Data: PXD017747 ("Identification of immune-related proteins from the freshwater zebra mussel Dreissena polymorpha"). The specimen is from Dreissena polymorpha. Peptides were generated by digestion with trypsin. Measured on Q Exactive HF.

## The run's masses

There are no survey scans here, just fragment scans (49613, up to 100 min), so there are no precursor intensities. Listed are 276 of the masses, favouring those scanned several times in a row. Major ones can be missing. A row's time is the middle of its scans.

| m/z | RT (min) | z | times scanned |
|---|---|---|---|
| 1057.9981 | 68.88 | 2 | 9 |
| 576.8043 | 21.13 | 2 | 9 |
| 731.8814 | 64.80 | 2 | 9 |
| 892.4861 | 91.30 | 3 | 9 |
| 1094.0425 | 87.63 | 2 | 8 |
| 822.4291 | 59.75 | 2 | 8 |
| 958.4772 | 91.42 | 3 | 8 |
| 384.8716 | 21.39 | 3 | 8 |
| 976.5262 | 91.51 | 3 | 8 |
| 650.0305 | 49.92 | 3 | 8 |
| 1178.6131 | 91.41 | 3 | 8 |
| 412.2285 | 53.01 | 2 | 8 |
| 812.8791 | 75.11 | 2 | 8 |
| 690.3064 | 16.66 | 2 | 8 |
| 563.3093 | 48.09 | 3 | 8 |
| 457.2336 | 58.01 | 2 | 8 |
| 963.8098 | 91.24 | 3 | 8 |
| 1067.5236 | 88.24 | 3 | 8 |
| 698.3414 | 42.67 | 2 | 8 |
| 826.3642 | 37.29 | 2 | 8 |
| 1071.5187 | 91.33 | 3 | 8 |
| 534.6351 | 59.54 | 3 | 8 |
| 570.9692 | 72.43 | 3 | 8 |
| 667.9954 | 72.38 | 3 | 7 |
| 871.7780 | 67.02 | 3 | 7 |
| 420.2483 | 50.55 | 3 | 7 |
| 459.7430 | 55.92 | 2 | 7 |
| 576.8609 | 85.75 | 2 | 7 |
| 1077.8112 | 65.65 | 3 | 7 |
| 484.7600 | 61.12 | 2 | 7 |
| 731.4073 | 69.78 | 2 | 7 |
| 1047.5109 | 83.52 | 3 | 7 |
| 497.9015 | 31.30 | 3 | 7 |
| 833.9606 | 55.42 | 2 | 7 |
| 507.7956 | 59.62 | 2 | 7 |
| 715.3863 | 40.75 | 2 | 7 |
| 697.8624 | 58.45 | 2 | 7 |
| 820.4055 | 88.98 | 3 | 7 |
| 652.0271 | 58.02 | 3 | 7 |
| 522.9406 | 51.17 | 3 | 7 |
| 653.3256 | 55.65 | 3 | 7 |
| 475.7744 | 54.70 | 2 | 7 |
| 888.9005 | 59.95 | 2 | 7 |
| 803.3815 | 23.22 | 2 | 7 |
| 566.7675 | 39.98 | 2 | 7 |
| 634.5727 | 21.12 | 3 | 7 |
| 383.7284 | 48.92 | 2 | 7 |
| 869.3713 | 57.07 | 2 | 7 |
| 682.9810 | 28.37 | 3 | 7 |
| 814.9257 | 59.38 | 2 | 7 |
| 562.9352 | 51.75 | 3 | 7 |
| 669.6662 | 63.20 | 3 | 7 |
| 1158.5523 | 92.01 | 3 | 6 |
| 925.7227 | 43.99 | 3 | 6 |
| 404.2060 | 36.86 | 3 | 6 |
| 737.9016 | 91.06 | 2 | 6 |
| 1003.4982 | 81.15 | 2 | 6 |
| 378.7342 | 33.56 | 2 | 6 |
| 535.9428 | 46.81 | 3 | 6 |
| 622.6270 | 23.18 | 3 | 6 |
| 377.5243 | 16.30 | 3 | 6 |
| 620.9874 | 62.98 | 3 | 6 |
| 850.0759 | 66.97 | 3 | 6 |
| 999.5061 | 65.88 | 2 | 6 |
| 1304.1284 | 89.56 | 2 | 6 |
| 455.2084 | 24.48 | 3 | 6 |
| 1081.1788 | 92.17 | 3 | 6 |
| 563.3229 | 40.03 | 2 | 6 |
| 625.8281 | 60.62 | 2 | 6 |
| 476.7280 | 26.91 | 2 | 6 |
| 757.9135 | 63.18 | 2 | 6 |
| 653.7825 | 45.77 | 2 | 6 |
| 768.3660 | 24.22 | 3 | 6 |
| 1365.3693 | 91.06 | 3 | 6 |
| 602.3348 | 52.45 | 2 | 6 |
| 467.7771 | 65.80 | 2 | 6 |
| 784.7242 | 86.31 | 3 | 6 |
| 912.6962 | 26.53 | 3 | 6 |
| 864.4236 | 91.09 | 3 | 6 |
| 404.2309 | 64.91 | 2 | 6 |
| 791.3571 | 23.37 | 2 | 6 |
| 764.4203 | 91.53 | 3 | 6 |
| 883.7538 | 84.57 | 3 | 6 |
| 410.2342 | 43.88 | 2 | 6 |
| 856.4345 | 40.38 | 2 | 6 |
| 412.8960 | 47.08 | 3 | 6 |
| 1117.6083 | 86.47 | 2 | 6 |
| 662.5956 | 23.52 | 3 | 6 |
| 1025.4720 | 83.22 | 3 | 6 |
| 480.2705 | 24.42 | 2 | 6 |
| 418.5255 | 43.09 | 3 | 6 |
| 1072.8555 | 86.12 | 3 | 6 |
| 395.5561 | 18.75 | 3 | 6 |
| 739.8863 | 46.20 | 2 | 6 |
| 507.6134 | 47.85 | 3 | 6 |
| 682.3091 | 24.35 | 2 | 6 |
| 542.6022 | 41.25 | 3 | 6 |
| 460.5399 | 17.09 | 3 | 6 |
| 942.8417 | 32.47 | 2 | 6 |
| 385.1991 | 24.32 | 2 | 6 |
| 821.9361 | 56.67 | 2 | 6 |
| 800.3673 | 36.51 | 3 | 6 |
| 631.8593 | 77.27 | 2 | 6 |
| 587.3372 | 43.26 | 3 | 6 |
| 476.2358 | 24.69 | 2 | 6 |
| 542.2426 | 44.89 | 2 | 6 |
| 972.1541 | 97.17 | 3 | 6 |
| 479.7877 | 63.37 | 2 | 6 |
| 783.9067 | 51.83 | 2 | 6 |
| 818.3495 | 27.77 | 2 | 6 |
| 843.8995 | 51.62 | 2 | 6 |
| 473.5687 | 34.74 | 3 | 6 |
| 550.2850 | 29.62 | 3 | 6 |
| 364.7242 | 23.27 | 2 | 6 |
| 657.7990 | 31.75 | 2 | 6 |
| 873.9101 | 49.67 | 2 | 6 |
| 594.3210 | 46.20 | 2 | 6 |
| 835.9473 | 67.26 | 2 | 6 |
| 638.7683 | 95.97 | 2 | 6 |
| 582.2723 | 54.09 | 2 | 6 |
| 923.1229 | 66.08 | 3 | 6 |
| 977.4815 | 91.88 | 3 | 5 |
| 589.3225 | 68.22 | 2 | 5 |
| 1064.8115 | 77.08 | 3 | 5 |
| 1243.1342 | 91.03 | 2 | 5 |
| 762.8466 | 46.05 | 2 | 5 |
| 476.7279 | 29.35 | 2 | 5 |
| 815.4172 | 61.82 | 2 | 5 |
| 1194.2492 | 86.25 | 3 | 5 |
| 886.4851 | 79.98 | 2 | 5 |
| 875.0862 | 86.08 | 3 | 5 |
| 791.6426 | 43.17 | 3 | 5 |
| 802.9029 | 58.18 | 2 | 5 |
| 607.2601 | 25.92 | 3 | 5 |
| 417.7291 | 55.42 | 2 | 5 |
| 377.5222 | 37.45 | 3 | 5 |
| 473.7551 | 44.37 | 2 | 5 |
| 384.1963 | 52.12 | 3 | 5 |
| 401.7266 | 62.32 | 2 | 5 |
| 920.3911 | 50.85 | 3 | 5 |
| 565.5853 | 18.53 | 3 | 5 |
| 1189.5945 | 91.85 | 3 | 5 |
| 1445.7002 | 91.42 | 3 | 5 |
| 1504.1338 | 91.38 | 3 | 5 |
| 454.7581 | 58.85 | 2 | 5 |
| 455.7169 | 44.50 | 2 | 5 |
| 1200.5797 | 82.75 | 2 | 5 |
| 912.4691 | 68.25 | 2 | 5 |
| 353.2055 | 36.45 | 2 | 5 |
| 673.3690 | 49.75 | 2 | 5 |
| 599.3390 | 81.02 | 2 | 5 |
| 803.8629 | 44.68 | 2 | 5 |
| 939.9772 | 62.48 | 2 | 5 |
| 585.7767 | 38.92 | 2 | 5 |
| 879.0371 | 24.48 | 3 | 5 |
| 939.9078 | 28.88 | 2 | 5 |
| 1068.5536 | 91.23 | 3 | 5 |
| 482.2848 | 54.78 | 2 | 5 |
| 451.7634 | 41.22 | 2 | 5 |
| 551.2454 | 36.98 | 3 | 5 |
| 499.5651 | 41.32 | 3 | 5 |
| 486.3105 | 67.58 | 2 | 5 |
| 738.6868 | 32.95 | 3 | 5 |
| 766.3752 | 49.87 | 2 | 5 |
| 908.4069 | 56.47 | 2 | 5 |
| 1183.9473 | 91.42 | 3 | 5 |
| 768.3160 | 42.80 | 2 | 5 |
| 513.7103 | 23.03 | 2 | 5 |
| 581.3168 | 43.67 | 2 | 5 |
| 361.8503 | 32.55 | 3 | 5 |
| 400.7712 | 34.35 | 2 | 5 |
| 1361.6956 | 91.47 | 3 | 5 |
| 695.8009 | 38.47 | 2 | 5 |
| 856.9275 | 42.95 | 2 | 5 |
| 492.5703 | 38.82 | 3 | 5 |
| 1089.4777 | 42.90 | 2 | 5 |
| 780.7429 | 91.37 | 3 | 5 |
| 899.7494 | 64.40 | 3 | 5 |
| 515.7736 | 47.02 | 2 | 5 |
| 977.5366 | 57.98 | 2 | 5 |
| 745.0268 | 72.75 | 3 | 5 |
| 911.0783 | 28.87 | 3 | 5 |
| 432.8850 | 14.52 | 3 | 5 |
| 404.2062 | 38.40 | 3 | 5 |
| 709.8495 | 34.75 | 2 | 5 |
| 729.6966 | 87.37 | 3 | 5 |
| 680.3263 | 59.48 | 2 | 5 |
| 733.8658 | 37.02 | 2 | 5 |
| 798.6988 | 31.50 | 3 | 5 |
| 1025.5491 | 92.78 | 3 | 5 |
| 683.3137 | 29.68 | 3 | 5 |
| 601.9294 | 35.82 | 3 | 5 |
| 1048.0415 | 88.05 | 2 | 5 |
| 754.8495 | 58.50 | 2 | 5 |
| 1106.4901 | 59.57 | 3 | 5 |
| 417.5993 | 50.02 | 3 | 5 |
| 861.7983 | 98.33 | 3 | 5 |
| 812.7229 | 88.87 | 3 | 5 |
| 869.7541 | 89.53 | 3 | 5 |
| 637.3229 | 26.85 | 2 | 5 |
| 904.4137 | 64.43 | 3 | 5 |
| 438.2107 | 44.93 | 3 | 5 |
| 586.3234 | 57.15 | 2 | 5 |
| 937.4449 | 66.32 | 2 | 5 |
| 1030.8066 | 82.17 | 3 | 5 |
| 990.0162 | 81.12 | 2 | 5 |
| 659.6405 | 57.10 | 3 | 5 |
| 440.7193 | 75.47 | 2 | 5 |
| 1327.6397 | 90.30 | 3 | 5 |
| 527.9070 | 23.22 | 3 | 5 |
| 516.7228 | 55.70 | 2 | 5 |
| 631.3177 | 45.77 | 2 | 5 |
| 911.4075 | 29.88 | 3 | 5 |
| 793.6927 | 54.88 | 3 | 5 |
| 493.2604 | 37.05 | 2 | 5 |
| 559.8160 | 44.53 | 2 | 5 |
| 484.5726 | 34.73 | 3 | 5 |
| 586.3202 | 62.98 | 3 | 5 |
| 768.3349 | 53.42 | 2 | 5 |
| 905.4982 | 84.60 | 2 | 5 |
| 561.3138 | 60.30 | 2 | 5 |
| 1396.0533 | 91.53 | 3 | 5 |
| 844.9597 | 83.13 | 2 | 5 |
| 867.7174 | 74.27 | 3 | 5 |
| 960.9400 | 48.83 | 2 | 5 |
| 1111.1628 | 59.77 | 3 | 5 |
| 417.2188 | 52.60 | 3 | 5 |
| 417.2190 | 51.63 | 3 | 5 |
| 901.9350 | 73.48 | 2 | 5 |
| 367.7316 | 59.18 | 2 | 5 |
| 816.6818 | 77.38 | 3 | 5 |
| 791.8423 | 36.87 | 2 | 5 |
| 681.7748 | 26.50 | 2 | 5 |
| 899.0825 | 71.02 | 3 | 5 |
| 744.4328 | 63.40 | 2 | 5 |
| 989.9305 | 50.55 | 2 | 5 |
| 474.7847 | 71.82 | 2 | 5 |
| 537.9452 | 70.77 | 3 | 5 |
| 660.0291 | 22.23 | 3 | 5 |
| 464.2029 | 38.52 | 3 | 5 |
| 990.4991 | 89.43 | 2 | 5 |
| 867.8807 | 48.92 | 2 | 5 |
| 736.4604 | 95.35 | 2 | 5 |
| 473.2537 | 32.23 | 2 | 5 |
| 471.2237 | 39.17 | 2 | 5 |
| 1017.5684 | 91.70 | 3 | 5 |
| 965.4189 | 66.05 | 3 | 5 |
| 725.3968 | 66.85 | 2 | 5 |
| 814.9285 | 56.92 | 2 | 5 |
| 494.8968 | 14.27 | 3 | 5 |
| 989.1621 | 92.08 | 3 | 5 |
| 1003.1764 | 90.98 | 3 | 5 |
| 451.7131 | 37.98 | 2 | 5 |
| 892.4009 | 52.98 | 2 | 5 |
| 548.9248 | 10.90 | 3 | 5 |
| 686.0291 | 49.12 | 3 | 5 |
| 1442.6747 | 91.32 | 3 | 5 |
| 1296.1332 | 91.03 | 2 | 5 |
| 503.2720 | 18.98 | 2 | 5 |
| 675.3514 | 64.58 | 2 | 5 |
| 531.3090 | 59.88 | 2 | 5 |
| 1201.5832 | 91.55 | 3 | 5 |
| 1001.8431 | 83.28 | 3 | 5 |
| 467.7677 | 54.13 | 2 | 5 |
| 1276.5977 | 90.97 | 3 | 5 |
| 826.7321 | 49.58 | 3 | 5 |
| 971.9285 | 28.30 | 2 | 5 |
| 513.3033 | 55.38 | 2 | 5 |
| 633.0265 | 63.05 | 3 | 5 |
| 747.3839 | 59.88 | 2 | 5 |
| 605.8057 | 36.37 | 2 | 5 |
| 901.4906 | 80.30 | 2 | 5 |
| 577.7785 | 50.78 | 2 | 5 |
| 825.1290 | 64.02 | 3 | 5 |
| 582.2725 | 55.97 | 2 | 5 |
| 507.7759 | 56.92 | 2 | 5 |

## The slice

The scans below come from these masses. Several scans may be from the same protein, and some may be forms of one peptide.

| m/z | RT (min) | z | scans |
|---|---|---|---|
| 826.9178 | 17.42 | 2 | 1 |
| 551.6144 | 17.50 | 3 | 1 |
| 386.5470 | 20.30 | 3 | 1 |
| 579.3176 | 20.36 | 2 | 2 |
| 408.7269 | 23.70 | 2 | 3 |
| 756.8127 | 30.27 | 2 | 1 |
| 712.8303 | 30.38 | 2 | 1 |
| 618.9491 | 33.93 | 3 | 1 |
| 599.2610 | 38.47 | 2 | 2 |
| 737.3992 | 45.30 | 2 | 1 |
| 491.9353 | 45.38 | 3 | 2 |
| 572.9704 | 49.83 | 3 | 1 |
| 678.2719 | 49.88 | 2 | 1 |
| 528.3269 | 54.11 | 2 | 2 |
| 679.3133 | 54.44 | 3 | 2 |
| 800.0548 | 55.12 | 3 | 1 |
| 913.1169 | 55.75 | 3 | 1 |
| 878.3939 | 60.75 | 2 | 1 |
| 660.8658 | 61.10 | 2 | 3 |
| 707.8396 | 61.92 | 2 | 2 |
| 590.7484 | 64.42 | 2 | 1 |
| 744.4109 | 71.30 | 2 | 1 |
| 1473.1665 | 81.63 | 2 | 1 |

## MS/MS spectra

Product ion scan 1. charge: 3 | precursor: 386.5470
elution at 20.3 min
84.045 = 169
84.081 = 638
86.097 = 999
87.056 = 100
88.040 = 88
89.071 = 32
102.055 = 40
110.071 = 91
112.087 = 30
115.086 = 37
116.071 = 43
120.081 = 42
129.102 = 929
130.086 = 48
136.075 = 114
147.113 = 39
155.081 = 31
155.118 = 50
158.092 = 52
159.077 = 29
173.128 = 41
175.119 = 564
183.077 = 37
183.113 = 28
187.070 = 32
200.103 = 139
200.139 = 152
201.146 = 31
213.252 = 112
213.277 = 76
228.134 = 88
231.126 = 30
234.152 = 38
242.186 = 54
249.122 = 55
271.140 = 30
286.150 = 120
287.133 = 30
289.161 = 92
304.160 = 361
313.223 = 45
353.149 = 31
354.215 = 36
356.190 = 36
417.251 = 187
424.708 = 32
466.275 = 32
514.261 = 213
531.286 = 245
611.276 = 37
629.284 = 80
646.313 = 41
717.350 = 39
Match: LKAQADNLER
ID confidence: secure, 98%
Protein: Apple domain-containing protein (DPMN_062230, A0A9D4C9F4)
Assigned peaks:
| m/z | ion |
|---|---|
| 175.119 | y1 |
| 304.160 | y2 |
| 531.286 | y4 |
| 646.313 | y5 |
| 717.350 | y6 |
| 242.186 | b2 |
| 313.223 | b3 |
| 158.092 | y1-NH3 |
| 286.150 | y2-H2O |
| 287.133 | y2-NH3 |
| 514.261 | y4-NH3 |
| 629.284 | y5-NH3 |
| 159.077 | int AD-CO |
| 187.070 | int AD |
| 200.103 | int AQ |
| 200.139 | int KA |
| 228.134 | int NL |
| 271.140 | int AQA |
| 84.045 | immonium E-H2O |
| 84.081 | immonium K-NH3 |
| 86.097 | immonium L/I |
| 87.056 | immonium N |
| 88.040 | immonium D |
| 102.055 | immonium E |
| 112.087 | immonium R-NH3 |

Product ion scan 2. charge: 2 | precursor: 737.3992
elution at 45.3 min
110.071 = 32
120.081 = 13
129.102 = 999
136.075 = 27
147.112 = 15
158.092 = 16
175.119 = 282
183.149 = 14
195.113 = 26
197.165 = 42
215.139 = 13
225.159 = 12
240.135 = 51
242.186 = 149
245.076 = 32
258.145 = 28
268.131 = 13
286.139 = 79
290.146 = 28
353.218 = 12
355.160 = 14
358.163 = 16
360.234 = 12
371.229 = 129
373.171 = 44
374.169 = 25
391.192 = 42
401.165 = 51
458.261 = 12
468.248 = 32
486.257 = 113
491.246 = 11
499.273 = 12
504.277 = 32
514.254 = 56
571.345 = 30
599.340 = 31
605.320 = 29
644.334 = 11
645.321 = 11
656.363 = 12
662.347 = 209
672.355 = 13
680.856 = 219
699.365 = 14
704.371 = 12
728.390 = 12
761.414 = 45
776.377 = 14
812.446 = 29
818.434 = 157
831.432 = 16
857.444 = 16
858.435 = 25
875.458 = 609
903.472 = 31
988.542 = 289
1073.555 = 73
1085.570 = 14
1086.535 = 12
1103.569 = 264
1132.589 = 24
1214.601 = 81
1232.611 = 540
Match: IKEDLGGVGTITDR
ID confidence: secure, 99%
Protein: Apple domain-containing protein (DPMN_062230, A0A9D4C9F4)
Assigned peaks:
| m/z | ion |
|---|---|
| 175.119 | y1 |
| 290.146 | y2 |
| 391.192 | y3 |
| 504.277 | y4 |
| 605.320 | y5 |
| 662.347 | y6 |
| 761.414 | y7 |
| 818.434 | y8 |
| 875.458 | y9 |
| 988.542 | y10 |
| 1103.569 | y11 |
| 1232.611 | y12 |
| 680.856 | y13++ |
| 242.186 | b2 |
| 371.229 | b3 |
| 486.257 | b4 |
| 599.340 | b5 |
| 656.363 | b6 |
| 812.446 | b8 |
| 158.092 | y1-NH3 |
| 374.169 | y3-NH3 |
| 644.334 | y6-H2O |
| 645.321 | y6-NH3 |
| 857.444 | y9-H2O |
| 858.435 | y9-NH3 |
| 1086.535 | y11-NH3 |
| 1214.601 | y12-H2O |
| 225.159 | b2-NH3 |
| 353.218 | b3-H2O |
| 468.248 | b4-H2O |
| 458.261 | a4 |
| 571.345 | a5 |
| 728.390 | parent-H2O++ |
| 215.139 | int TI |
| 240.135 | int KE-H2O |
| 245.076 | int ED |
| 258.145 | int KE |
| 286.139 | int DLG |
| 355.160 | int KED-H2O |
| 358.163 | int EDL |
| 373.171 | int KED |

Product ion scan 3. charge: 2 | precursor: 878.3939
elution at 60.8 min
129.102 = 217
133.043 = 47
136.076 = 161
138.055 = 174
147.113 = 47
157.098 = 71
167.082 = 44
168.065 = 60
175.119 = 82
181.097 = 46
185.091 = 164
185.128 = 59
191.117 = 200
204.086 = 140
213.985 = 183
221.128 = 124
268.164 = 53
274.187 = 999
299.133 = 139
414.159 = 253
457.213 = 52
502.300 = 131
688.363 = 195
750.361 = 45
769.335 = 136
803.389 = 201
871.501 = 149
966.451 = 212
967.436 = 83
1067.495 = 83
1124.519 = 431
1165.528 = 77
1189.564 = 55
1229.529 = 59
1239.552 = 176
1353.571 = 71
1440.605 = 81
Match: AFPSNDGTYDADLDVR
ID confidence: secure, 99%
Protein: Apple domain-containing protein (DPMN_062230, A0A9D4C9F4)
Assigned peaks:
| m/z | ion |
|---|---|
| 175.119 | y1 |
| 274.187 | y2 |
| 502.300 | y4 |
| 688.363 | y6 |
| 803.389 | y7 |
| 966.451 | y8 |
| 1067.495 | y9 |
| 1124.519 | y10 |
| 1239.552 | y11 |
| 1353.571 | y12 |
| 1440.605 | y13 |
| 769.335 | y14++ |
| 191.117 | a2 |
| 157.098 | int PS-CO |
| 167.082 | int PS-H2O |
| 185.091 | int PS |
| 299.133 | int PSN |
| 414.159 | int PSND |
| 136.076 | immonium Y |

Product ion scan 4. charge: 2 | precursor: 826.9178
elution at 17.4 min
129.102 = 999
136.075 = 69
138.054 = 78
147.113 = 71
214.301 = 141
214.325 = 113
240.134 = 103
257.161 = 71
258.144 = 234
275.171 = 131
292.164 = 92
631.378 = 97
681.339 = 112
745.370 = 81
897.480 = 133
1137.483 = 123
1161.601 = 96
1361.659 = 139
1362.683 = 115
Match: YKAEYTHEDLKQK
ID confidence: secure, 99%
Protein: 14-3-3 domain-containing protein (DPMN_189858, A0A9D4IB75)
Assigned peaks:
| m/z | ion |
|---|---|
| 147.113 | y1 |
| 275.171 | y2 |
| 631.378 | y5 |
| 897.480 | y7 |
| 1161.601 | y9 |
| 1361.659 | y11 |
| 681.339 | y11++ |
| 292.164 | b2 |
| 1137.483 | b9 |
| 129.102 | y1-H2O |
| 257.161 | y2-H2O |
| 258.144 | y2-NH3 |
| 136.075 | immonium Y |

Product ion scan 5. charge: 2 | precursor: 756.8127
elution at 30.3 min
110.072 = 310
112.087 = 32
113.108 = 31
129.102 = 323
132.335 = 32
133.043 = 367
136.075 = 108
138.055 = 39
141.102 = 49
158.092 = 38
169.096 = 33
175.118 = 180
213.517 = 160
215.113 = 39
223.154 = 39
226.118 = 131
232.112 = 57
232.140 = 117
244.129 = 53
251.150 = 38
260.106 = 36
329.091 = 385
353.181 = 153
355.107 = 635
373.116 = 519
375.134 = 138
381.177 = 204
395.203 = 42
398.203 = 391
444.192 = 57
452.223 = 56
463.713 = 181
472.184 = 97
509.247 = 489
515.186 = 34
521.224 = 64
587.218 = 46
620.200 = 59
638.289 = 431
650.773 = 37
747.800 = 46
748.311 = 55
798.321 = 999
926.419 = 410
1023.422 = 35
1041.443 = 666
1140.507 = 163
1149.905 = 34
Match: (-17.03)-QTC(+57.02)VDKC(+57.02)EGGYGR
ID confidence: secure, 99%
Protein: Apple domain-containing protein (DPMN_062230, A0A9D4C9F4)
Assigned peaks:
| m/z | ion |
|---|---|
| 175.118 | y1 |
| 232.140 | y2 |
| 395.203 | y3 |
| 452.223 | y4 |
| 509.247 | y5 |
| 638.289 | y6 |
| 798.321 | y7 |
| 926.419 | y8 |
| 463.713 | y8++ |
| 1041.443 | y9 |
| 521.224 | y9++ |
| 1140.507 | y10 |
| 650.773 | y11++ |
| 373.116 | b3 |
| 472.184 | b4 |
| 587.218 | b5 |
| 158.092 | y1-NH3 |
| 215.113 | y2-NH3 |
| 1023.422 | y9-H2O |
| 355.107 | b3-H2O |
| 444.192 | a4 |
| 747.800 | parent-H2O++ |
| 232.112 | int C(+57.02)V-CO |
| 244.129 | int DK |
| 260.106 | int C(+57.02)V |
| 375.134 | int C(+57.02)VD |
| 112.087 | immonium R-NH3 |
| 133.043 | immonium C(cam) |
| 136.075 | immonium Y |

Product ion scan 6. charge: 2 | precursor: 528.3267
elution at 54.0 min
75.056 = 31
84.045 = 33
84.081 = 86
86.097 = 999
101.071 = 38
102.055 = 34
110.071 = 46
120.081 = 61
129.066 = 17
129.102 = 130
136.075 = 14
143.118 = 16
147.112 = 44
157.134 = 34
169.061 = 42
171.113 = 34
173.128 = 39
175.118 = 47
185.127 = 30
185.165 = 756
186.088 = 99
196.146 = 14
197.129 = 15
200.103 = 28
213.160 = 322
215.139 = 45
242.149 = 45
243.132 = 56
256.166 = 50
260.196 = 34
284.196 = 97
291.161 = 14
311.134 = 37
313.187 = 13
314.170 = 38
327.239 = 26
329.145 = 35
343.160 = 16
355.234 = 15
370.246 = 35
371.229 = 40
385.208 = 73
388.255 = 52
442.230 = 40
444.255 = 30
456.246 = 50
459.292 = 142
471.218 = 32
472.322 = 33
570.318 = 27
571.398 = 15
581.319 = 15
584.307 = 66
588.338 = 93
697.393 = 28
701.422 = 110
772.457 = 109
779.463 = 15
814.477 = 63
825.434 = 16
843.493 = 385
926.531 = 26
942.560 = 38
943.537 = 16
Match: IVAAIEAQLK
ID confidence: secure, 99%
Protein: Selenoprotein W (DPMN_071657, A0A9D4BVY1)
Assigned peaks:
| m/z | ion |
|---|---|
| 147.112 | y1 |
| 260.196 | y2 |
| 388.255 | y3 |
| 459.292 | y4 |
| 588.338 | y5 |
| 701.422 | y6 |
| 772.457 | y7 |
| 843.493 | y8 |
| 942.560 | y9 |
| 213.160 | b2 |
| 284.196 | b3 |
| 355.234 | b4 |
| 129.102 | y1-H2O |
| 370.246 | y3-H2O |
| 371.229 | y3-NH3 |
| 185.165 | a2 |
| 327.239 | a4 |
| 143.118 | int VA-CO |
| 157.134 | int AI-CO |
| 171.113 | int VA |
| 185.127 | int AI |
| 200.103 | int AQ |
| 215.139 | int IE-CO |
| 242.149 | int QL |
| 243.132 | int IE |
| 256.166 | int AAI |
| 311.134 | int EAQ-H2O |
| 313.187 | int AQL |
| 314.170 | int AIE |
| 329.145 | int EAQ |
| 385.208 | int AAIE |
| 442.230 | int IEAQ |
| 84.045 | immonium E-H2O |
| 84.081 | immonium K-NH3 |
| 86.097 | immonium L/I |
| 101.071 | immonium Q |
| 102.055 | immonium E |

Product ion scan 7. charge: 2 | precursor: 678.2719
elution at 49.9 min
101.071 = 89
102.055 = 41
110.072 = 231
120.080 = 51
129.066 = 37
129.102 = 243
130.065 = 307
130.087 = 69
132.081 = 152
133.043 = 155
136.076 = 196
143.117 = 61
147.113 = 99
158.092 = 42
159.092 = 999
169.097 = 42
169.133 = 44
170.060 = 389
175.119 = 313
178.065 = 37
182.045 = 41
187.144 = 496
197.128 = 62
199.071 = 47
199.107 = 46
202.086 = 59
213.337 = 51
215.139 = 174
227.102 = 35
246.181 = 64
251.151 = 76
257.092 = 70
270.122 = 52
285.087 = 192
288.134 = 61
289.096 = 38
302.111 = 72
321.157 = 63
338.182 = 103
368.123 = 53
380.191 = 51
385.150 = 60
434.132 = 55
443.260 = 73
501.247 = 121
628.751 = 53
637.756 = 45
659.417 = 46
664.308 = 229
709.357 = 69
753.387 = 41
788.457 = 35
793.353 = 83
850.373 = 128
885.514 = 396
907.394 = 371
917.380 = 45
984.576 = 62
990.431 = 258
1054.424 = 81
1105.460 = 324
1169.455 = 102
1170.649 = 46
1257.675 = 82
Match: WDM(+15.99)GGEYYYR
ID confidence: secure, 99%
Protein: MIB/HERC2 domain-containing protein (DPMN_061414, A0A9D4HIF4)
Assigned peaks:
| m/z | ion |
|---|---|
| 175.119 | y1 |
| 338.182 | y2 |
| 501.247 | y3 |
| 664.308 | y4 |
| 793.353 | y5 |
| 850.373 | y6 |
| 907.394 | y7 |
| 1054.424 | y8 |
| 1169.455 | y9 |
| 302.111 | b2 |
| 158.092 | y1-NH3 |
| 321.157 | y2-NH3 |
| 990.431 | y8-CH4SO |
| 1105.460 | y9-CH4SO |
| 385.150 | b3-CH4SO |
| 102.055 | immonium E |
| 136.076 | immonium Y |
| 159.092 | immonium W |

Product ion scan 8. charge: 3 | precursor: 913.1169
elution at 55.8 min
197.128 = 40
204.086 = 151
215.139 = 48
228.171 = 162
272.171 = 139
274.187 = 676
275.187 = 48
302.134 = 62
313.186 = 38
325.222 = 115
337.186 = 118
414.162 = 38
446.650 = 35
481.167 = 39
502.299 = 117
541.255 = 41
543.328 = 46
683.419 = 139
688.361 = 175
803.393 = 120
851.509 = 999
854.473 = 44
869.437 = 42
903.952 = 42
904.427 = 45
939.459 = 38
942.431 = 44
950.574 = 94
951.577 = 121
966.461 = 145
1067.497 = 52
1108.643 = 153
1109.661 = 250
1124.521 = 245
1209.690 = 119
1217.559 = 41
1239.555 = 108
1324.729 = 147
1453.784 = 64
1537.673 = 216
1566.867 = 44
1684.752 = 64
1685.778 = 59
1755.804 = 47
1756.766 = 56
Against scan 3, this peptide measures about 981.56 Da heavier. Shared peaks include scan 3's y2, y4, y6, y7, y8, y9, y10 and y11.
Match: VKSDVEPVKAFPSNDGTYDADLDVR
ID confidence: secure, 99%
Protein: Apple domain-containing protein (DPMN_062230, A0A9D4C9F4)
Assigned peaks:
| m/z | ion |
|---|---|
| 274.187 | y2 |
| 502.299 | y4 |
| 688.361 | y6 |
| 803.393 | y7 |
| 966.461 | y8 |
| 1067.497 | y9 |
| 1124.521 | y10 |
| 1239.555 | y11 |
| 1537.673 | y14 |
| 1684.752 | y15 |
| 1755.804 | y16 |
| 942.431 | y17++ |
| 228.171 | b2 |
| 854.473 | b8 |
| 302.134 | int SDV |
| 325.222 | int PVK |
| 414.162 | int PSND |
| 543.328 | int PVKAF |

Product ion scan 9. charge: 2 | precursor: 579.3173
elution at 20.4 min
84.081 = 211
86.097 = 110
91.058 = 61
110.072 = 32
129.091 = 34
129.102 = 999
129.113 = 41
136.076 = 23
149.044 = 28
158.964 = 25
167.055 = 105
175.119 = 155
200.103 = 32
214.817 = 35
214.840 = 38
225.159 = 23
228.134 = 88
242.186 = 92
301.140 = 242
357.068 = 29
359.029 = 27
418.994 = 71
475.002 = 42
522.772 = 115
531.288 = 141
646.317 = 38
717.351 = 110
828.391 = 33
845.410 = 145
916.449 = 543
The same neutral mass as scan 1, at another charge and at about the same time. Recurring here: that scan's b2, y1, y4, y5 and y6.
Match: LKAQADNLER
ID confidence: secure, 99%
Protein: Apple domain-containing protein (DPMN_062230, A0A9D4C9F4)
Assigned peaks:
| m/z | ion |
|---|---|
| 175.119 | y1 |
| 531.288 | y4 |
| 646.317 | y5 |
| 717.351 | y6 |
| 845.410 | y7 |
| 916.449 | y8 |
| 522.772 | y9++ |
| 242.186 | b2 |
| 828.391 | y7-NH3 |
| 225.159 | b2-NH3 |
| 200.103 | int AQ |
| 228.134 | int NL |
| 84.081 | immonium K-NH3 |
| 86.097 | immonium L/I |
| 129.113 | immonium R |

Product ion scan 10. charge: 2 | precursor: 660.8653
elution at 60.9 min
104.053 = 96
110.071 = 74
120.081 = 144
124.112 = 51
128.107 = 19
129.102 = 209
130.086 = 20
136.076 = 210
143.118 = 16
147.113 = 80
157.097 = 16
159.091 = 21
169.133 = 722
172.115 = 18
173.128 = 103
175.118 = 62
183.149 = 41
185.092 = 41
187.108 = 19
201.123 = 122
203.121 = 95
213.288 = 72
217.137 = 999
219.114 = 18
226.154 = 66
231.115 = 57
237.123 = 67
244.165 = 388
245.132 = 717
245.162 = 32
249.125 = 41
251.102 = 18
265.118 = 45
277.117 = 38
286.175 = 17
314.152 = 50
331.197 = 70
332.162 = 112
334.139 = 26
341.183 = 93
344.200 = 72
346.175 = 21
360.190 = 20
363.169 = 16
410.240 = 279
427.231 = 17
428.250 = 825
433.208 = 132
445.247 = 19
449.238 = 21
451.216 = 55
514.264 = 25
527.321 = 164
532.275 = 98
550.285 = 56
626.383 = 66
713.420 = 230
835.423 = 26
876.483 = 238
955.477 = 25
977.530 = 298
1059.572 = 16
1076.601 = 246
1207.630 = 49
Match: IMVTYSVVPSPK
ID confidence: secure, 99%
Protein: Tubulin beta chain (DPMN_108111, A0A9D4K8G6)
Assigned peaks:
| m/z | ion |
|---|---|
| 147.113 | y1 |
| 244.165 | y2 |
| 331.197 | y3 |
| 428.250 | y4 |
| 527.321 | y5 |
| 626.383 | y6 |
| 713.420 | y7 |
| 876.483 | y8 |
| 977.530 | y9 |
| 1076.601 | y10 |
| 1207.630 | y11 |
| 245.132 | b2 |
| 344.200 | b3 |
| 445.247 | b4 |
| 129.102 | y1-H2O |
| 130.086 | y1-NH3 |
| 226.154 | y2-H2O |
| 410.240 | y4-H2O |
| 217.137 | a2 |
| 157.097 | int PS-CO |
| 173.128 | int VT-CO |
| 185.092 | int PS |
| 187.108 | int SV |
| 201.123 | int VT |
| 203.121 | int MV-CO |
| 231.115 | int MV |
| 237.123 | int TY-CO |
| 251.102 | int YS |
| 265.118 | int TY |
| 286.175 | int SVV |
| 314.152 | int MVT-H2O |
| 332.162 | int MVT |
| 449.238 | int YSVV |
| 451.216 | int VTYS |
| 104.053 | immonium M |
| 136.076 | immonium Y |

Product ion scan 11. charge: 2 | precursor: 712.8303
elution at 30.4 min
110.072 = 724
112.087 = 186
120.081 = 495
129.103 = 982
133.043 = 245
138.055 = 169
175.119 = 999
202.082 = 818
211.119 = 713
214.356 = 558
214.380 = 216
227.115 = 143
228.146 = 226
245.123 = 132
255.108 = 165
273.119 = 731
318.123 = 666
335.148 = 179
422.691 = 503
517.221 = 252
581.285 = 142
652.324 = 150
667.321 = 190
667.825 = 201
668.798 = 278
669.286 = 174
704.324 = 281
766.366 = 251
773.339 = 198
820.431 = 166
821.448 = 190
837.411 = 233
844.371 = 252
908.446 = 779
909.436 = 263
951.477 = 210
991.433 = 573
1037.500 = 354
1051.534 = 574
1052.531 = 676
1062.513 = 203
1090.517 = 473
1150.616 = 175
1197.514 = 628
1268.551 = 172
Match: ARC(+57.02)EAANAFVC(+57.02)R
ID confidence: secure, 99%
Protein: Apple domain-containing protein (DPMN_062230, A0A9D4C9F4)
Assigned peaks:
| m/z | ion |
|---|---|
| 175.119 | y1 |
| 335.148 | y2 |
| 581.285 | y4 |
| 652.324 | y5 |
| 766.366 | y6 |
| 837.411 | y7 |
| 908.446 | y8 |
| 1037.500 | y9 |
| 1197.514 | y10 |
| 228.146 | b2 |
| 517.221 | b4 |
| 773.339 | b7 |
| 844.371 | b8 |
| 422.691 | b8++ |
| 991.433 | b9 |
| 1090.517 | b10 |
| 318.123 | y2-NH3 |
| 668.798 | y11-NH3++ |
| 211.119 | b2-NH3 |
| 1062.513 | a10 |
| 704.324 | parent-NH3++ |
| 112.087 | immonium R-NH3 |
| 120.081 | immonium F |
| 133.043 | immonium C(cam) |

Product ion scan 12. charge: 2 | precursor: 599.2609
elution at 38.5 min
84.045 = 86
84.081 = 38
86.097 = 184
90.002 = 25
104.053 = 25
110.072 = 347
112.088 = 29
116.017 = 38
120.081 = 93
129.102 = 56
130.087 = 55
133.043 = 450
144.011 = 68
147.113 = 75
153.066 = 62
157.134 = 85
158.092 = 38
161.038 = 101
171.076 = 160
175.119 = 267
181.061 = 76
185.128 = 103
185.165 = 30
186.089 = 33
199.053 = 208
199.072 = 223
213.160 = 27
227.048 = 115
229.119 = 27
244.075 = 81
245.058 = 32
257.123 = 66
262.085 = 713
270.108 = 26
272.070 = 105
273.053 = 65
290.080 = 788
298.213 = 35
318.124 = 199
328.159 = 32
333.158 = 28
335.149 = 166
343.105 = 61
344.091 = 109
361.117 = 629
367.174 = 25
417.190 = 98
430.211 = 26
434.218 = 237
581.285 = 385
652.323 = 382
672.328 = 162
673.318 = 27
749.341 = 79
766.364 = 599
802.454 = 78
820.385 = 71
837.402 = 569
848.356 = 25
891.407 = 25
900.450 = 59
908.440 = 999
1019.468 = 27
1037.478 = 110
Relative to scan 11, the neutral mass is about 227.14 Da lighter. The peaks in common include scan 11's y1, y2, y4, y5, y6, y7, y8 and y9. Shifted by that mass: scan 11's b4 to 290.080 (b2 here).
Match: C(+57.02)EAANAFVC(+57.02)R
ID confidence: secure, 99%
Protein: Apple domain-containing protein (DPMN_062230, A0A9D4C9F4)
Assigned peaks:
| m/z | ion |
|---|---|
| 175.119 | y1 |
| 335.149 | y2 |
| 434.218 | y3 |
| 581.285 | y4 |
| 652.323 | y5 |
| 766.364 | y6 |
| 837.402 | y7 |
| 908.440 | y8 |
| 1037.478 | y9 |
| 290.080 | b2 |
| 361.117 | b3 |
| 158.092 | y1-NH3 |
| 318.124 | y2-NH3 |
| 417.190 | y3-NH3 |
| 749.341 | y6-NH3 |
| 891.407 | y8-NH3 |
| 1019.468 | y9-H2O |
| 272.070 | b2-H2O |
| 343.105 | b3-H2O |
| 133.043 | a1 |
| 262.085 | a2 |
| 186.089 | int AN |
| 257.123 | int AAN |
| 328.159 | int AANA |
| 333.158 | int NAF |
| 84.045 | immonium E-H2O |
| 112.088 | immonium R-NH3 |
| 120.081 | immonium F |

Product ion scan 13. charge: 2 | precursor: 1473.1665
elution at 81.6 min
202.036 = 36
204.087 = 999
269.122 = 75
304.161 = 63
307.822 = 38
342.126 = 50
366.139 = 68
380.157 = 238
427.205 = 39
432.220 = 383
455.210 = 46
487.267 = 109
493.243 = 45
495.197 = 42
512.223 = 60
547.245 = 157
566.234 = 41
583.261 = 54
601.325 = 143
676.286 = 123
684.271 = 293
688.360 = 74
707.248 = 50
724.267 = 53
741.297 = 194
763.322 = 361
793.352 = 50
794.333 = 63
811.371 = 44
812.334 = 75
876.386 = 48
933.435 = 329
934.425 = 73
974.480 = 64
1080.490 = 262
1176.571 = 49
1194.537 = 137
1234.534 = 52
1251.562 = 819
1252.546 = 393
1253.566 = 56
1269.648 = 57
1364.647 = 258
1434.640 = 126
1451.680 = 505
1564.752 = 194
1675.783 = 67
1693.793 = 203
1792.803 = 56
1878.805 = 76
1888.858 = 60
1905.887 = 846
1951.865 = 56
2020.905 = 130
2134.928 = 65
Match: EVAGPGNWNDPDELSIGNFGLSEDQER
ID confidence: secure, 99%
Protein: Alpha-galactosidase (DPMN_107322, A0A9D4K6V2)
Assigned peaks:
| m/z | ion |
|---|---|
| 304.161 | y2 |
| 432.220 | y3 |
| 547.245 | y4 |
| 676.286 | y5 |
| 763.322 | y6 |
| 933.435 | y8 |
| 1080.490 | y9 |
| 1194.537 | y10 |
| 1251.562 | y11 |
| 1364.647 | y12 |
| 1451.680 | y13 |
| 1564.752 | y14 |
| 1693.793 | y15 |
| 1905.887 | y17 |
| 2020.905 | y18 |
| 2134.928 | y19 |
| 811.371 | b8 |
| 1252.546 | b12 |
| 1434.640 | y13-NH3 |
| 1675.783 | y15-H2O |
| 1888.858 | y17-NH3 |
| 493.243 | b6-H2O |
| 793.352 | b8-H2O |
| 794.333 | b8-NH3 |
| 1234.534 | b12-H2O |
| 269.122 | int PGN |
| 342.126 | int PDE |
| 455.210 | int PDEL |
| 684.271 | int PGNWND |

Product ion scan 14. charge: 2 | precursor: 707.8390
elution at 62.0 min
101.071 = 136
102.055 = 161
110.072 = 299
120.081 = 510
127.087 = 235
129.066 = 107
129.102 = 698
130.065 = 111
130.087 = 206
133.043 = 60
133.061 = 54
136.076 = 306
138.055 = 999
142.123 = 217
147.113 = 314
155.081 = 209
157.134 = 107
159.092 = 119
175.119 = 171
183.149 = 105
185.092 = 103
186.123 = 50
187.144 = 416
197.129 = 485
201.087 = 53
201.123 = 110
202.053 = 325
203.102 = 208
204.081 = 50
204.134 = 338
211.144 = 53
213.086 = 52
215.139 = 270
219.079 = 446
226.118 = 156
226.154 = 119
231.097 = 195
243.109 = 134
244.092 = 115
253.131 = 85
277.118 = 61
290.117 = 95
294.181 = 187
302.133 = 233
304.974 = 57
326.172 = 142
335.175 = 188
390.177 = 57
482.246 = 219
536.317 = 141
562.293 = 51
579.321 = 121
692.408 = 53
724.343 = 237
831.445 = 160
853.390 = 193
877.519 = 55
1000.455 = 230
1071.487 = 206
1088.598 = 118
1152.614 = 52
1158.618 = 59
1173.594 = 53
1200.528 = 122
Match: ITEAFENQFMGK
ID confidence: secure, 99%
Protein: Alpha-galactosidase (DPMN_107322, A0A9D4K6V2)
Assigned peaks:
| m/z | ion |
|---|---|
| 147.113 | y1 |
| 204.134 | y2 |
| 335.175 | y3 |
| 482.246 | y4 |
| 724.343 | y6 |
| 853.390 | y7 |
| 1000.455 | y8 |
| 1071.487 | y9 |
| 1200.528 | y10 |
| 215.139 | b2 |
| 562.293 | b5 |
| 129.102 | y1-H2O |
| 130.087 | y1-NH3 |
| 186.123 | y2-H2O |
| 197.129 | b2-H2O |
| 326.172 | b3-H2O |
| 187.144 | a2 |
| 302.133 | int TEA |
| 390.177 | int NQF |
| 101.071 | immonium Q |
| 102.055 | immonium E |
| 120.081 | immonium F |

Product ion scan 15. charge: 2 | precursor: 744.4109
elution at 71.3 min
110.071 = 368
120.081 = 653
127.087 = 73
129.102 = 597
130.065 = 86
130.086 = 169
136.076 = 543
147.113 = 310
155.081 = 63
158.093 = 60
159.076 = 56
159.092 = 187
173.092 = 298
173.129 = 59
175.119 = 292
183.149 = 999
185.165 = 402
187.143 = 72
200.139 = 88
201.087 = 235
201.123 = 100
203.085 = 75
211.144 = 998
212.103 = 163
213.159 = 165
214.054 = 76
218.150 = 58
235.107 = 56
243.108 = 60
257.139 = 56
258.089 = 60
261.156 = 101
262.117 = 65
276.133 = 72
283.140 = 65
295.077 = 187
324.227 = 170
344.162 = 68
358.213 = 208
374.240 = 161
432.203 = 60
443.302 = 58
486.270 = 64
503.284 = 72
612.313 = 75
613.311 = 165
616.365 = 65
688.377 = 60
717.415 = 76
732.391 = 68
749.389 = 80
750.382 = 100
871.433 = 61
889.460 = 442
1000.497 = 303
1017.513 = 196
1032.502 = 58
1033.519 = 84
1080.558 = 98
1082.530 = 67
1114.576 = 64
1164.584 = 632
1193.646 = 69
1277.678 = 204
Match: LPIFQGDTLEQVK
ID confidence: secure, 99%
Protein: leucine--tRNA ligase (DPMN_112863, A0A9D4KH66)
Assigned peaks:
| m/z | ion |
|---|---|
| 147.113 | y1 |
| 374.240 | y3 |
| 503.284 | y4 |
| 616.365 | y5 |
| 717.415 | y6 |
| 889.460 | y8 |
| 1017.513 | y9 |
| 1164.584 | y10 |
| 1277.678 | y11 |
| 211.144 | b2 |
| 324.227 | b3 |
| 1114.576 | b10 |
| 129.102 | y1-H2O |
| 130.086 | y1-NH3 |
| 1000.497 | y9-NH3 |
| 183.149 | a2 |
| 276.133 | int FQ |
| 358.213 | int PIF |
| 486.270 | int PIFQ |
| 120.081 | immonium F |

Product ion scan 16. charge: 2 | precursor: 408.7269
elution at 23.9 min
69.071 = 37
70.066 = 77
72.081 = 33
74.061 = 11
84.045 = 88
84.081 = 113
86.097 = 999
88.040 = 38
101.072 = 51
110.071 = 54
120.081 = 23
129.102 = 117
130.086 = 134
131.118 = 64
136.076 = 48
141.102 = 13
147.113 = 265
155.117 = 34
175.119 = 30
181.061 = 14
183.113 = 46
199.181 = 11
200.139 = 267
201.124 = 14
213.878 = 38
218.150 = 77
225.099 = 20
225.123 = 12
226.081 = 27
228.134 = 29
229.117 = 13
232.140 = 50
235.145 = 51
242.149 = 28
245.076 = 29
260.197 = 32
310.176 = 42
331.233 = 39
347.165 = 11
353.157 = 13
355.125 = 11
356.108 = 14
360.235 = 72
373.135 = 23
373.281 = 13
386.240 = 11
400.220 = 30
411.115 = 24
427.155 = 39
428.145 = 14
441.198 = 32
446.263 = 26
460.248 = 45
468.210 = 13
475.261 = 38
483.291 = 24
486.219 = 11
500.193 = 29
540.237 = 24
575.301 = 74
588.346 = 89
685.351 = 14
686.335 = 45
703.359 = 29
Match: IQEDIAK
ID confidence: secure, 99%
Protein: Apple domain-containing protein (DPMN_062230, A0A9D4C9F4)
Assigned peaks:
| m/z | ion |
|---|---|
| 147.113 | y1 |
| 218.150 | y2 |
| 331.233 | y3 |
| 446.263 | y4 |
| 575.301 | y5 |
| 703.359 | y6 |
| 242.149 | b2 |
| 486.219 | b4 |
| 129.102 | y1-H2O |
| 130.086 | y1-NH3 |
| 200.139 | y2-H2O |
| 201.124 | y2-NH3 |
| 685.351 | y6-H2O |
| 686.335 | y6-NH3 |
| 225.123 | b2-NH3 |
| 468.210 | b4-H2O |
| 229.117 | int DI |
| 245.076 | int ED |
| 355.125 | int QED-H2O |
| 373.135 | int QED |
| 84.045 | immonium E-H2O |
| 84.081 | immonium K-NH3 |
| 86.097 | immonium L/I |
| 88.040 | immonium D |
| 101.072 | immonium Q |
Probable co-eluting peptide: SHAGM(+15.99)PFPPAAK/3 at m/z 409.54, with b2 225.099, b4 353.157, y4 386.240, y5 483.291, b5 500.193

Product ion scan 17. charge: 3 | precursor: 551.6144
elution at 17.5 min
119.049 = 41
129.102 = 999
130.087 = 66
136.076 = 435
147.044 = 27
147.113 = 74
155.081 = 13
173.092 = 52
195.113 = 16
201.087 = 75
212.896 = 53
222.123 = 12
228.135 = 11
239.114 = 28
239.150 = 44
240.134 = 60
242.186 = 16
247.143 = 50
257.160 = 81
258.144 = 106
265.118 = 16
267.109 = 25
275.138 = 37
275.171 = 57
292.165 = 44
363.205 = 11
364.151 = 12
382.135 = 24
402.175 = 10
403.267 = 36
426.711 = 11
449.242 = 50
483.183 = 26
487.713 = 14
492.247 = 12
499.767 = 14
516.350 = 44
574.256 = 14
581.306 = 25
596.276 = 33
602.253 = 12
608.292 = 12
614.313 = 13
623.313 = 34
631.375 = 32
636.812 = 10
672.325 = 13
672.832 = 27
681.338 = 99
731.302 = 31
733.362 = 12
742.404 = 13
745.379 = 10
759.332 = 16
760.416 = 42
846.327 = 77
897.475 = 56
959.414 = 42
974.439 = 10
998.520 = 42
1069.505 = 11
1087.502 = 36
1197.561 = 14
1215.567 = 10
Same neutral mass as scan 4, at another charge and at about the same time. The peaks in common include scan 4's b2, y1, y2, y5, y7 and y11++.
Match: YKAEYTHEDLKQK
ID confidence: secure, 99%
Protein: 14-3-3 domain-containing protein (DPMN_189858, A0A9D4IB75)
Assigned peaks:
| m/z | ion |
|---|---|
| 147.113 | y1 |
| 275.171 | y2 |
| 403.267 | y3 |
| 516.350 | y4 |
| 631.375 | y5 |
| 760.416 | y6 |
| 897.475 | y7 |
| 449.242 | y7++ |
| 998.520 | y8 |
| 499.767 | y8++ |
| 581.306 | y9++ |
| 681.338 | y11++ |
| 745.379 | y12++ |
| 292.165 | b2 |
| 363.205 | b3 |
| 492.247 | b4 |
| 129.102 | y1-H2O |
| 130.087 | y1-NH3 |
| 257.160 | y2-H2O |
| 258.144 | y2-NH3 |
| 742.404 | y6-H2O |
| 636.812 | y10-H2O++ |
| 672.325 | y11-H2O++ |
| 672.832 | y11-NH3++ |
| 275.138 | b2-NH3 |
| 364.151 | int AEY |
| 382.135 | int HED |
| 402.175 | int YTH |
| 483.183 | int THED |
| 136.076 | immonium Y |

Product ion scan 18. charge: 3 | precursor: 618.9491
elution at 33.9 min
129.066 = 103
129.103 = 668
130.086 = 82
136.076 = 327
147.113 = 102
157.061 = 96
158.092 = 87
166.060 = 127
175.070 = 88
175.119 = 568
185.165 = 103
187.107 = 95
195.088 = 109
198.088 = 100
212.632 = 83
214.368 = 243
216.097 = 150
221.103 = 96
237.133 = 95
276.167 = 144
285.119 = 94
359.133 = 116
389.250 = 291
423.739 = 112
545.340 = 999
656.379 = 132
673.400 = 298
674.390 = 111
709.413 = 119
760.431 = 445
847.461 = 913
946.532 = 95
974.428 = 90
Match: unassigned

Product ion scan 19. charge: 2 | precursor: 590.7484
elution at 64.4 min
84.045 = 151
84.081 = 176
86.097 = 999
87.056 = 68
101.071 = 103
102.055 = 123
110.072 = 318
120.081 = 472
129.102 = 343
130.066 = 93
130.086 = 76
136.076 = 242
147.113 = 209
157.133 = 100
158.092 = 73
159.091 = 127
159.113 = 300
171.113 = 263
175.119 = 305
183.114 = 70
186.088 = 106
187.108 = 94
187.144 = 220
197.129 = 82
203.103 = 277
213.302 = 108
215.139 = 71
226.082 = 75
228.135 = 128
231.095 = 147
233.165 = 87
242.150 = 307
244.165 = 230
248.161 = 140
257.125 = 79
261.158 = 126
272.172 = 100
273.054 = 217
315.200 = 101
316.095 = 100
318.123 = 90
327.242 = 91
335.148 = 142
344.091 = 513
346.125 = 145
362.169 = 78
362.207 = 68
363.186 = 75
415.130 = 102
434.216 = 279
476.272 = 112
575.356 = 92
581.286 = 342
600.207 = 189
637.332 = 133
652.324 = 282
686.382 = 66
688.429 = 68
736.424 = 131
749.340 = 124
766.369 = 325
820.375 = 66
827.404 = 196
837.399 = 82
Against scan 12, this peptide measures about 17.03 Da lighter. The peaks in common include scan 12's y1, y2, y3, y4, y5, y6 and y7. Shifted by that mass: that scan's b2 to 273.054, b3 to 344.091.
Match: C(+39.99)EAANAFVC(+57.02)R
ID confidence: favoured, 75%
Protein: Apple domain-containing protein (DPMN_062230, A0A9D4C9F4), if the peptide is right
Assigned peaks:
| m/z | ion |
|---|---|
| 175.119 | y1 |
| 335.148 | y2 |
| 434.216 | y3 |
| 581.286 | y4 |
| 652.324 | y5 |
| 766.369 | y6 |
| 837.399 | y7 |
| 273.054 | b2 |
| 344.091 | b3 |
| 415.130 | b4 |
| 600.207 | b6 |
| 158.092 | y1-NH3 |
| 318.123 | y2-NH3 |
| 749.340 | y6-NH3 |
| 820.375 | y7-NH3 |
| 316.095 | a3 |
| 257.125 | int AAN |
| 84.045 | immonium E-H2O |
| 87.056 | immonium N |
| 102.055 | immonium E |
| 120.081 | immonium F |

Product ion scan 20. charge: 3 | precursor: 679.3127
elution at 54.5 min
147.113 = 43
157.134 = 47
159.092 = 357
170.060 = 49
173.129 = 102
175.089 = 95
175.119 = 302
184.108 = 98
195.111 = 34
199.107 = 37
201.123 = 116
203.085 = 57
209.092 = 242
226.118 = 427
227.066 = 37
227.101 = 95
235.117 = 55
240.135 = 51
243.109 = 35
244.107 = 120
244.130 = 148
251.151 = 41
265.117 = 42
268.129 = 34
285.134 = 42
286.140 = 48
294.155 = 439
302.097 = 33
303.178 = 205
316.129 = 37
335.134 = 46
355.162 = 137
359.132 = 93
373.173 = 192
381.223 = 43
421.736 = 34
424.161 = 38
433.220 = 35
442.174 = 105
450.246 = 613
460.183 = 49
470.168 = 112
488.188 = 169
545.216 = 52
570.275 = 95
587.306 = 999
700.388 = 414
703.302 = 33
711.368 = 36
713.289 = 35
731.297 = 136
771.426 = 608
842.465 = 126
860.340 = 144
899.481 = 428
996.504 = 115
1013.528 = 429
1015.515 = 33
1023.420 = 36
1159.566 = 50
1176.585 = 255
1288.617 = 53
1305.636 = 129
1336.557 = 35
Match: DKEDGWEYNGAAIHFQR
ID confidence: secure, 99%
Protein: Apple domain-containing protein (DPMN_062230, A0A9D4C9F4)
Assigned peaks:
| m/z | ion |
|---|---|
| 175.119 | y1 |
| 303.178 | y2 |
| 450.246 | y3 |
| 587.306 | y4 |
| 294.155 | y4++ |
| 700.388 | y5 |
| 771.426 | y6 |
| 842.465 | y7 |
| 421.736 | y7++ |
| 899.481 | y8 |
| 1013.528 | y9 |
| 1176.585 | y10 |
| 1305.636 | y11 |
| 244.130 | b2 |
| 373.173 | b3 |
| 545.216 | b5 |
| 731.297 | b6 |
| 860.340 | b7 |
| 1023.420 | b8 |
| 1336.557 | b12 |
| 433.220 | y3-NH3 |
| 570.275 | y4-NH3 |
| 996.504 | y9-NH3 |
| 1159.566 | y10-NH3 |
| 1288.617 | y11-NH3 |
| 226.118 | b2-H2O |
| 227.101 | b2-NH3 |
| 355.162 | b3-H2O |
| 713.289 | b6-H2O |
| 703.302 | a6 |
| 243.109 | int NGA |
| 244.107 | int GW |
| 251.151 | int IH |
| 285.134 | int HF |
| 302.097 | int EDG |
| 316.129 | int WE |
| 335.134 | int YNG |
| 359.132 | int DGW |
| 159.092 | immonium W |

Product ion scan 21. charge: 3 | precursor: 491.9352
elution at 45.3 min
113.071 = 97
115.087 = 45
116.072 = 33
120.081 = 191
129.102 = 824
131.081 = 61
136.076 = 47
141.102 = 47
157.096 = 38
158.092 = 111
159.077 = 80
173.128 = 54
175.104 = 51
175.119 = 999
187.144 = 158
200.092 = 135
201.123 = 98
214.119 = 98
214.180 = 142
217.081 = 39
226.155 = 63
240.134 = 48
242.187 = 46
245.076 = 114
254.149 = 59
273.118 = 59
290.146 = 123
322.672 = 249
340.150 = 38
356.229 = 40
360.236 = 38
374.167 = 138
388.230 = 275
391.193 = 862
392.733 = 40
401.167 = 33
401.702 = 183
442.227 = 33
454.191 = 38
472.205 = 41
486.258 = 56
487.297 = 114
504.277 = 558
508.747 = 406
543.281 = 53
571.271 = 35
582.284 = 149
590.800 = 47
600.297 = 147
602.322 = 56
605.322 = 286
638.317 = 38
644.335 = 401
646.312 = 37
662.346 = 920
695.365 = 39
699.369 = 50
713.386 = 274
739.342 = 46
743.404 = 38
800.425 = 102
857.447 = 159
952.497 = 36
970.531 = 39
Same neutral mass as scan 2, in a different charge state and at about the same time. The peaks in common include that scan's b2, b4, y1, y2, y3, y4, y5 and y6.
Match: IKEDLGGVGTITDR
ID confidence: secure, 98%
Protein: Apple domain-containing protein (DPMN_062230, A0A9D4C9F4)
Assigned peaks:
| m/z | ion |
|---|---|
| 175.119 | y1 |
| 290.146 | y2 |
| 391.193 | y3 |
| 504.277 | y4 |
| 605.322 | y5 |
| 662.346 | y6 |
| 242.187 | b2 |
| 486.258 | b4 |
| 713.386 | b7 |
| 970.531 | b10 |
| 158.092 | y1-NH3 |
| 273.118 | y2-NH3 |
| 374.167 | y3-NH3 |
| 644.335 | y6-H2O |
| 322.672 | y6-H2O++ |
| 743.404 | y7-H2O |
| 800.425 | y8-H2O |
| 857.447 | y9-H2O |
| 543.281 | y11-H2O++ |
| 695.365 | b7-H2O |
| 129.102 | int GV-CO |
| 131.081 | int GT-CO |
| 157.096 | int GV |
| 159.077 | int GT |
| 214.119 | int GGV |
| 217.081 | int TD |
| 245.076 | int ED |

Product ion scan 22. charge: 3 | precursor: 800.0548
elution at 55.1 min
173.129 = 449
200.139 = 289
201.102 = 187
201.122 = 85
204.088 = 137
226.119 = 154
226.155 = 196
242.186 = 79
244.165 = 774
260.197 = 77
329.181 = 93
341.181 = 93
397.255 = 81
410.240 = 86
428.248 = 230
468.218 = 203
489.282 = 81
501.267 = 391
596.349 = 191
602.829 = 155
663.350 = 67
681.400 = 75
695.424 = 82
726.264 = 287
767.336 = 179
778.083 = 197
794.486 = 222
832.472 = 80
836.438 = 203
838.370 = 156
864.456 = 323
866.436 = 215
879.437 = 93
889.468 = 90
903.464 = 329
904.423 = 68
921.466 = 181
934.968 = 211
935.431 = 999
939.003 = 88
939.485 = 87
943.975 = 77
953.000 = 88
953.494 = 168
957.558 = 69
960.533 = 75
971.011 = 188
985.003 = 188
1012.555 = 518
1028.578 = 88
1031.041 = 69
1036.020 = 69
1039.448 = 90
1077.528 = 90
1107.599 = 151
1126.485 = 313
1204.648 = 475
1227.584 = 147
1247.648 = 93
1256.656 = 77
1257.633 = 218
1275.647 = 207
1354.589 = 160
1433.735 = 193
Match: VTNRPILYAC(+57.02)SWPAC(+57.02)SGSQTK via the M+2 peak
ID confidence: probable, 90%
Protein: Alpha-galactosidase (DPMN_107322, A0A9D4K6V2)
Assigned peaks:
| m/z | ion |
|---|---|
| 767.336 | y7 |
| 838.370 | y8 |
| 935.431 | y9 |
| 468.218 | y9++ |
| 201.122 | b2 |
| 681.400 | b6 |
| 794.486 | b7 |
| 957.558 | b8 |
| 1028.578 | b9 |
| 1275.647 | b11 |
| 1257.633 | b11-H2O |
| 173.129 | a2 |
| 1247.648 | a11 |

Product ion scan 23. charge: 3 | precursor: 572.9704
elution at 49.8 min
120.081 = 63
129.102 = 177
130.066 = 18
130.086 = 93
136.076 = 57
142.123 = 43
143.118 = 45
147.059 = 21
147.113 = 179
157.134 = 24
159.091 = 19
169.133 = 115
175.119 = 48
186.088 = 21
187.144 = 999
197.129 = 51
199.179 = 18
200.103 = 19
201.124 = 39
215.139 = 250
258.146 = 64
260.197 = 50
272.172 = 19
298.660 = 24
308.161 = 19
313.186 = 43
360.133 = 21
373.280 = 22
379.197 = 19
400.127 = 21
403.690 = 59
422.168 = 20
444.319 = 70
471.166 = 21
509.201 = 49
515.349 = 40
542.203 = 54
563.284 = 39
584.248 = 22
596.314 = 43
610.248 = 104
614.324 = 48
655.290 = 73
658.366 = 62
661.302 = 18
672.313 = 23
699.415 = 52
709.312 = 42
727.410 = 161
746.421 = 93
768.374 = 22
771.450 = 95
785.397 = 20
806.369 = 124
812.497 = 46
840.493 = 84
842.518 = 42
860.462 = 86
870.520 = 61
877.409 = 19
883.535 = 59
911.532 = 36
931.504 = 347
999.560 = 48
Match: RQEVTLLAPVTSC(+57.02)DK
ID confidence: secure, 99%
Protein: Fumarylacetoacetase-like C-terminal domain-containing protein (DPMN_010756, A0A9D4MZA8)
Assigned peaks:
| m/z | ion |
|---|---|
| 147.113 | y1 |
| 422.168 | y3 |
| 509.201 | y4 |
| 610.248 | y5 |
| 709.312 | y6 |
| 806.369 | y7 |
| 403.690 | y7++ |
| 877.409 | y8 |
| 614.324 | b5 |
| 727.410 | b6 |
| 840.493 | b7 |
| 911.532 | b8 |
| 129.102 | y1-H2O |
| 130.086 | y1-NH3 |
| 596.314 | b5-H2O |
| 298.660 | b5-H2O++ |
| 699.415 | a6 |
| 812.497 | a7 |
| 883.535 | a8 |

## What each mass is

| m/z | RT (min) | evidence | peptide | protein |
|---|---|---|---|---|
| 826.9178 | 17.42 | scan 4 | YKAEYTHEDLKQK | 14-3-3 domain-containing protein (A0A9D4IB75) |
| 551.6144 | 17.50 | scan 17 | YKAEYTHEDLKQK | 14-3-3 domain-containing protein (A0A9D4IB75) |
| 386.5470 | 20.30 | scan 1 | LKAQADNLER | Apple domain-containing protein (A0A9D4C9F4) |
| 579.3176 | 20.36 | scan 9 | LKAQADNLER | Apple domain-containing protein (A0A9D4C9F4) |
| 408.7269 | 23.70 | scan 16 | IQEDIAK | Apple domain-containing protein (A0A9D4C9F4) |
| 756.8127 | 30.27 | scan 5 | (-17.03)-QTC(+57.02)VDKC(+57.02)EGGYGR | Apple domain-containing protein (A0A9D4C9F4) |
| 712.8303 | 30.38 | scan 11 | ARC(+57.02)EAANAFVC(+57.02)R | Apple domain-containing protein (A0A9D4C9F4) |
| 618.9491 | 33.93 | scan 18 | no label | - |
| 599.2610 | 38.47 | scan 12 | C(+57.02)EAANAFVC(+57.02)R | Apple domain-containing protein (A0A9D4C9F4) |
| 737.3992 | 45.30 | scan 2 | IKEDLGGVGTITDR | Apple domain-containing protein (A0A9D4C9F4) |
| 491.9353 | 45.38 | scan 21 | IKEDLGGVGTITDR | Apple domain-containing protein (A0A9D4C9F4) |
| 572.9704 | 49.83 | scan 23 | RQEVTLLAPVTSC(+57.02)DK | Fumarylacetoacetase-like C-terminal domain-containing protein (A0A9D4MZA8) |
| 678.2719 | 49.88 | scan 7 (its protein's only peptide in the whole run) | WDM(+15.99)GGEYYYR | MIB/HERC2 domain-containing protein (A0A9D4HIF4) (rests on one peptide) |
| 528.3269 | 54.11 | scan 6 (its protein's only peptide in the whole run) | IVAAIEAQLK | Selenoprotein W (A0A9D4BVY1) (rests on one peptide) |
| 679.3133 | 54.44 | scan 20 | DKEDGWEYNGAAIHFQR | Apple domain-containing protein (A0A9D4C9F4) |
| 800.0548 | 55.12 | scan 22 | VTNRPILYAC(+57.02)SWPAC(+57.02)SGSQTK via the M+2 peak | Alpha-galactosidase (A0A9D4K6V2) |
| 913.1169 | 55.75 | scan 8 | VKSDVEPVKAFPSNDGTYDADLDVR | Apple domain-containing protein (A0A9D4C9F4) |
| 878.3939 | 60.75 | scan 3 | AFPSNDGTYDADLDVR | Apple domain-containing protein (A0A9D4C9F4) |
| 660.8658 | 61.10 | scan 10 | IMVTYSVVPSPK | Tubulin beta chain (A0A9D4K8G6) |
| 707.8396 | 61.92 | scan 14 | ITEAFENQFMGK | Alpha-galactosidase (A0A9D4K6V2) |
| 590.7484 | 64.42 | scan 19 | C(+39.99)EAANAFVC(+57.02)R (uncertain) | Apple domain-containing protein (A0A9D4C9F4), if the peptide is right |
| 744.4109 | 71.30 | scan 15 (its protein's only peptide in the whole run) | LPIFQGDTLEQVK | leucine--tRNA ligase (A0A9D4KH66) (rests on one peptide) |
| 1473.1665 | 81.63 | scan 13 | EVAGPGNWNDPDELSIGNFGLSEDQER | Alpha-galactosidase (A0A9D4K6V2) |

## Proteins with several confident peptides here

- Scans 1, 2, 3, 5, 8, 9, 11, 12, 16, 20 and 21: 9 peptides of Apple domain-containing protein (DPMN_062230, A0A9D4C9F4). These scans cover residues 44-50, 62-71, 146-159, 216-228, 256-267 and 284-325 of its 329 residues. Scan 19 may belong here too.
- Scans 13, 14 and 22: 3 peptides of Alpha-galactosidase (DPMN_107322, A0A9D4K6V2). These scans cover residues 194-214, 254-280 and 382-393 of its 419 residues.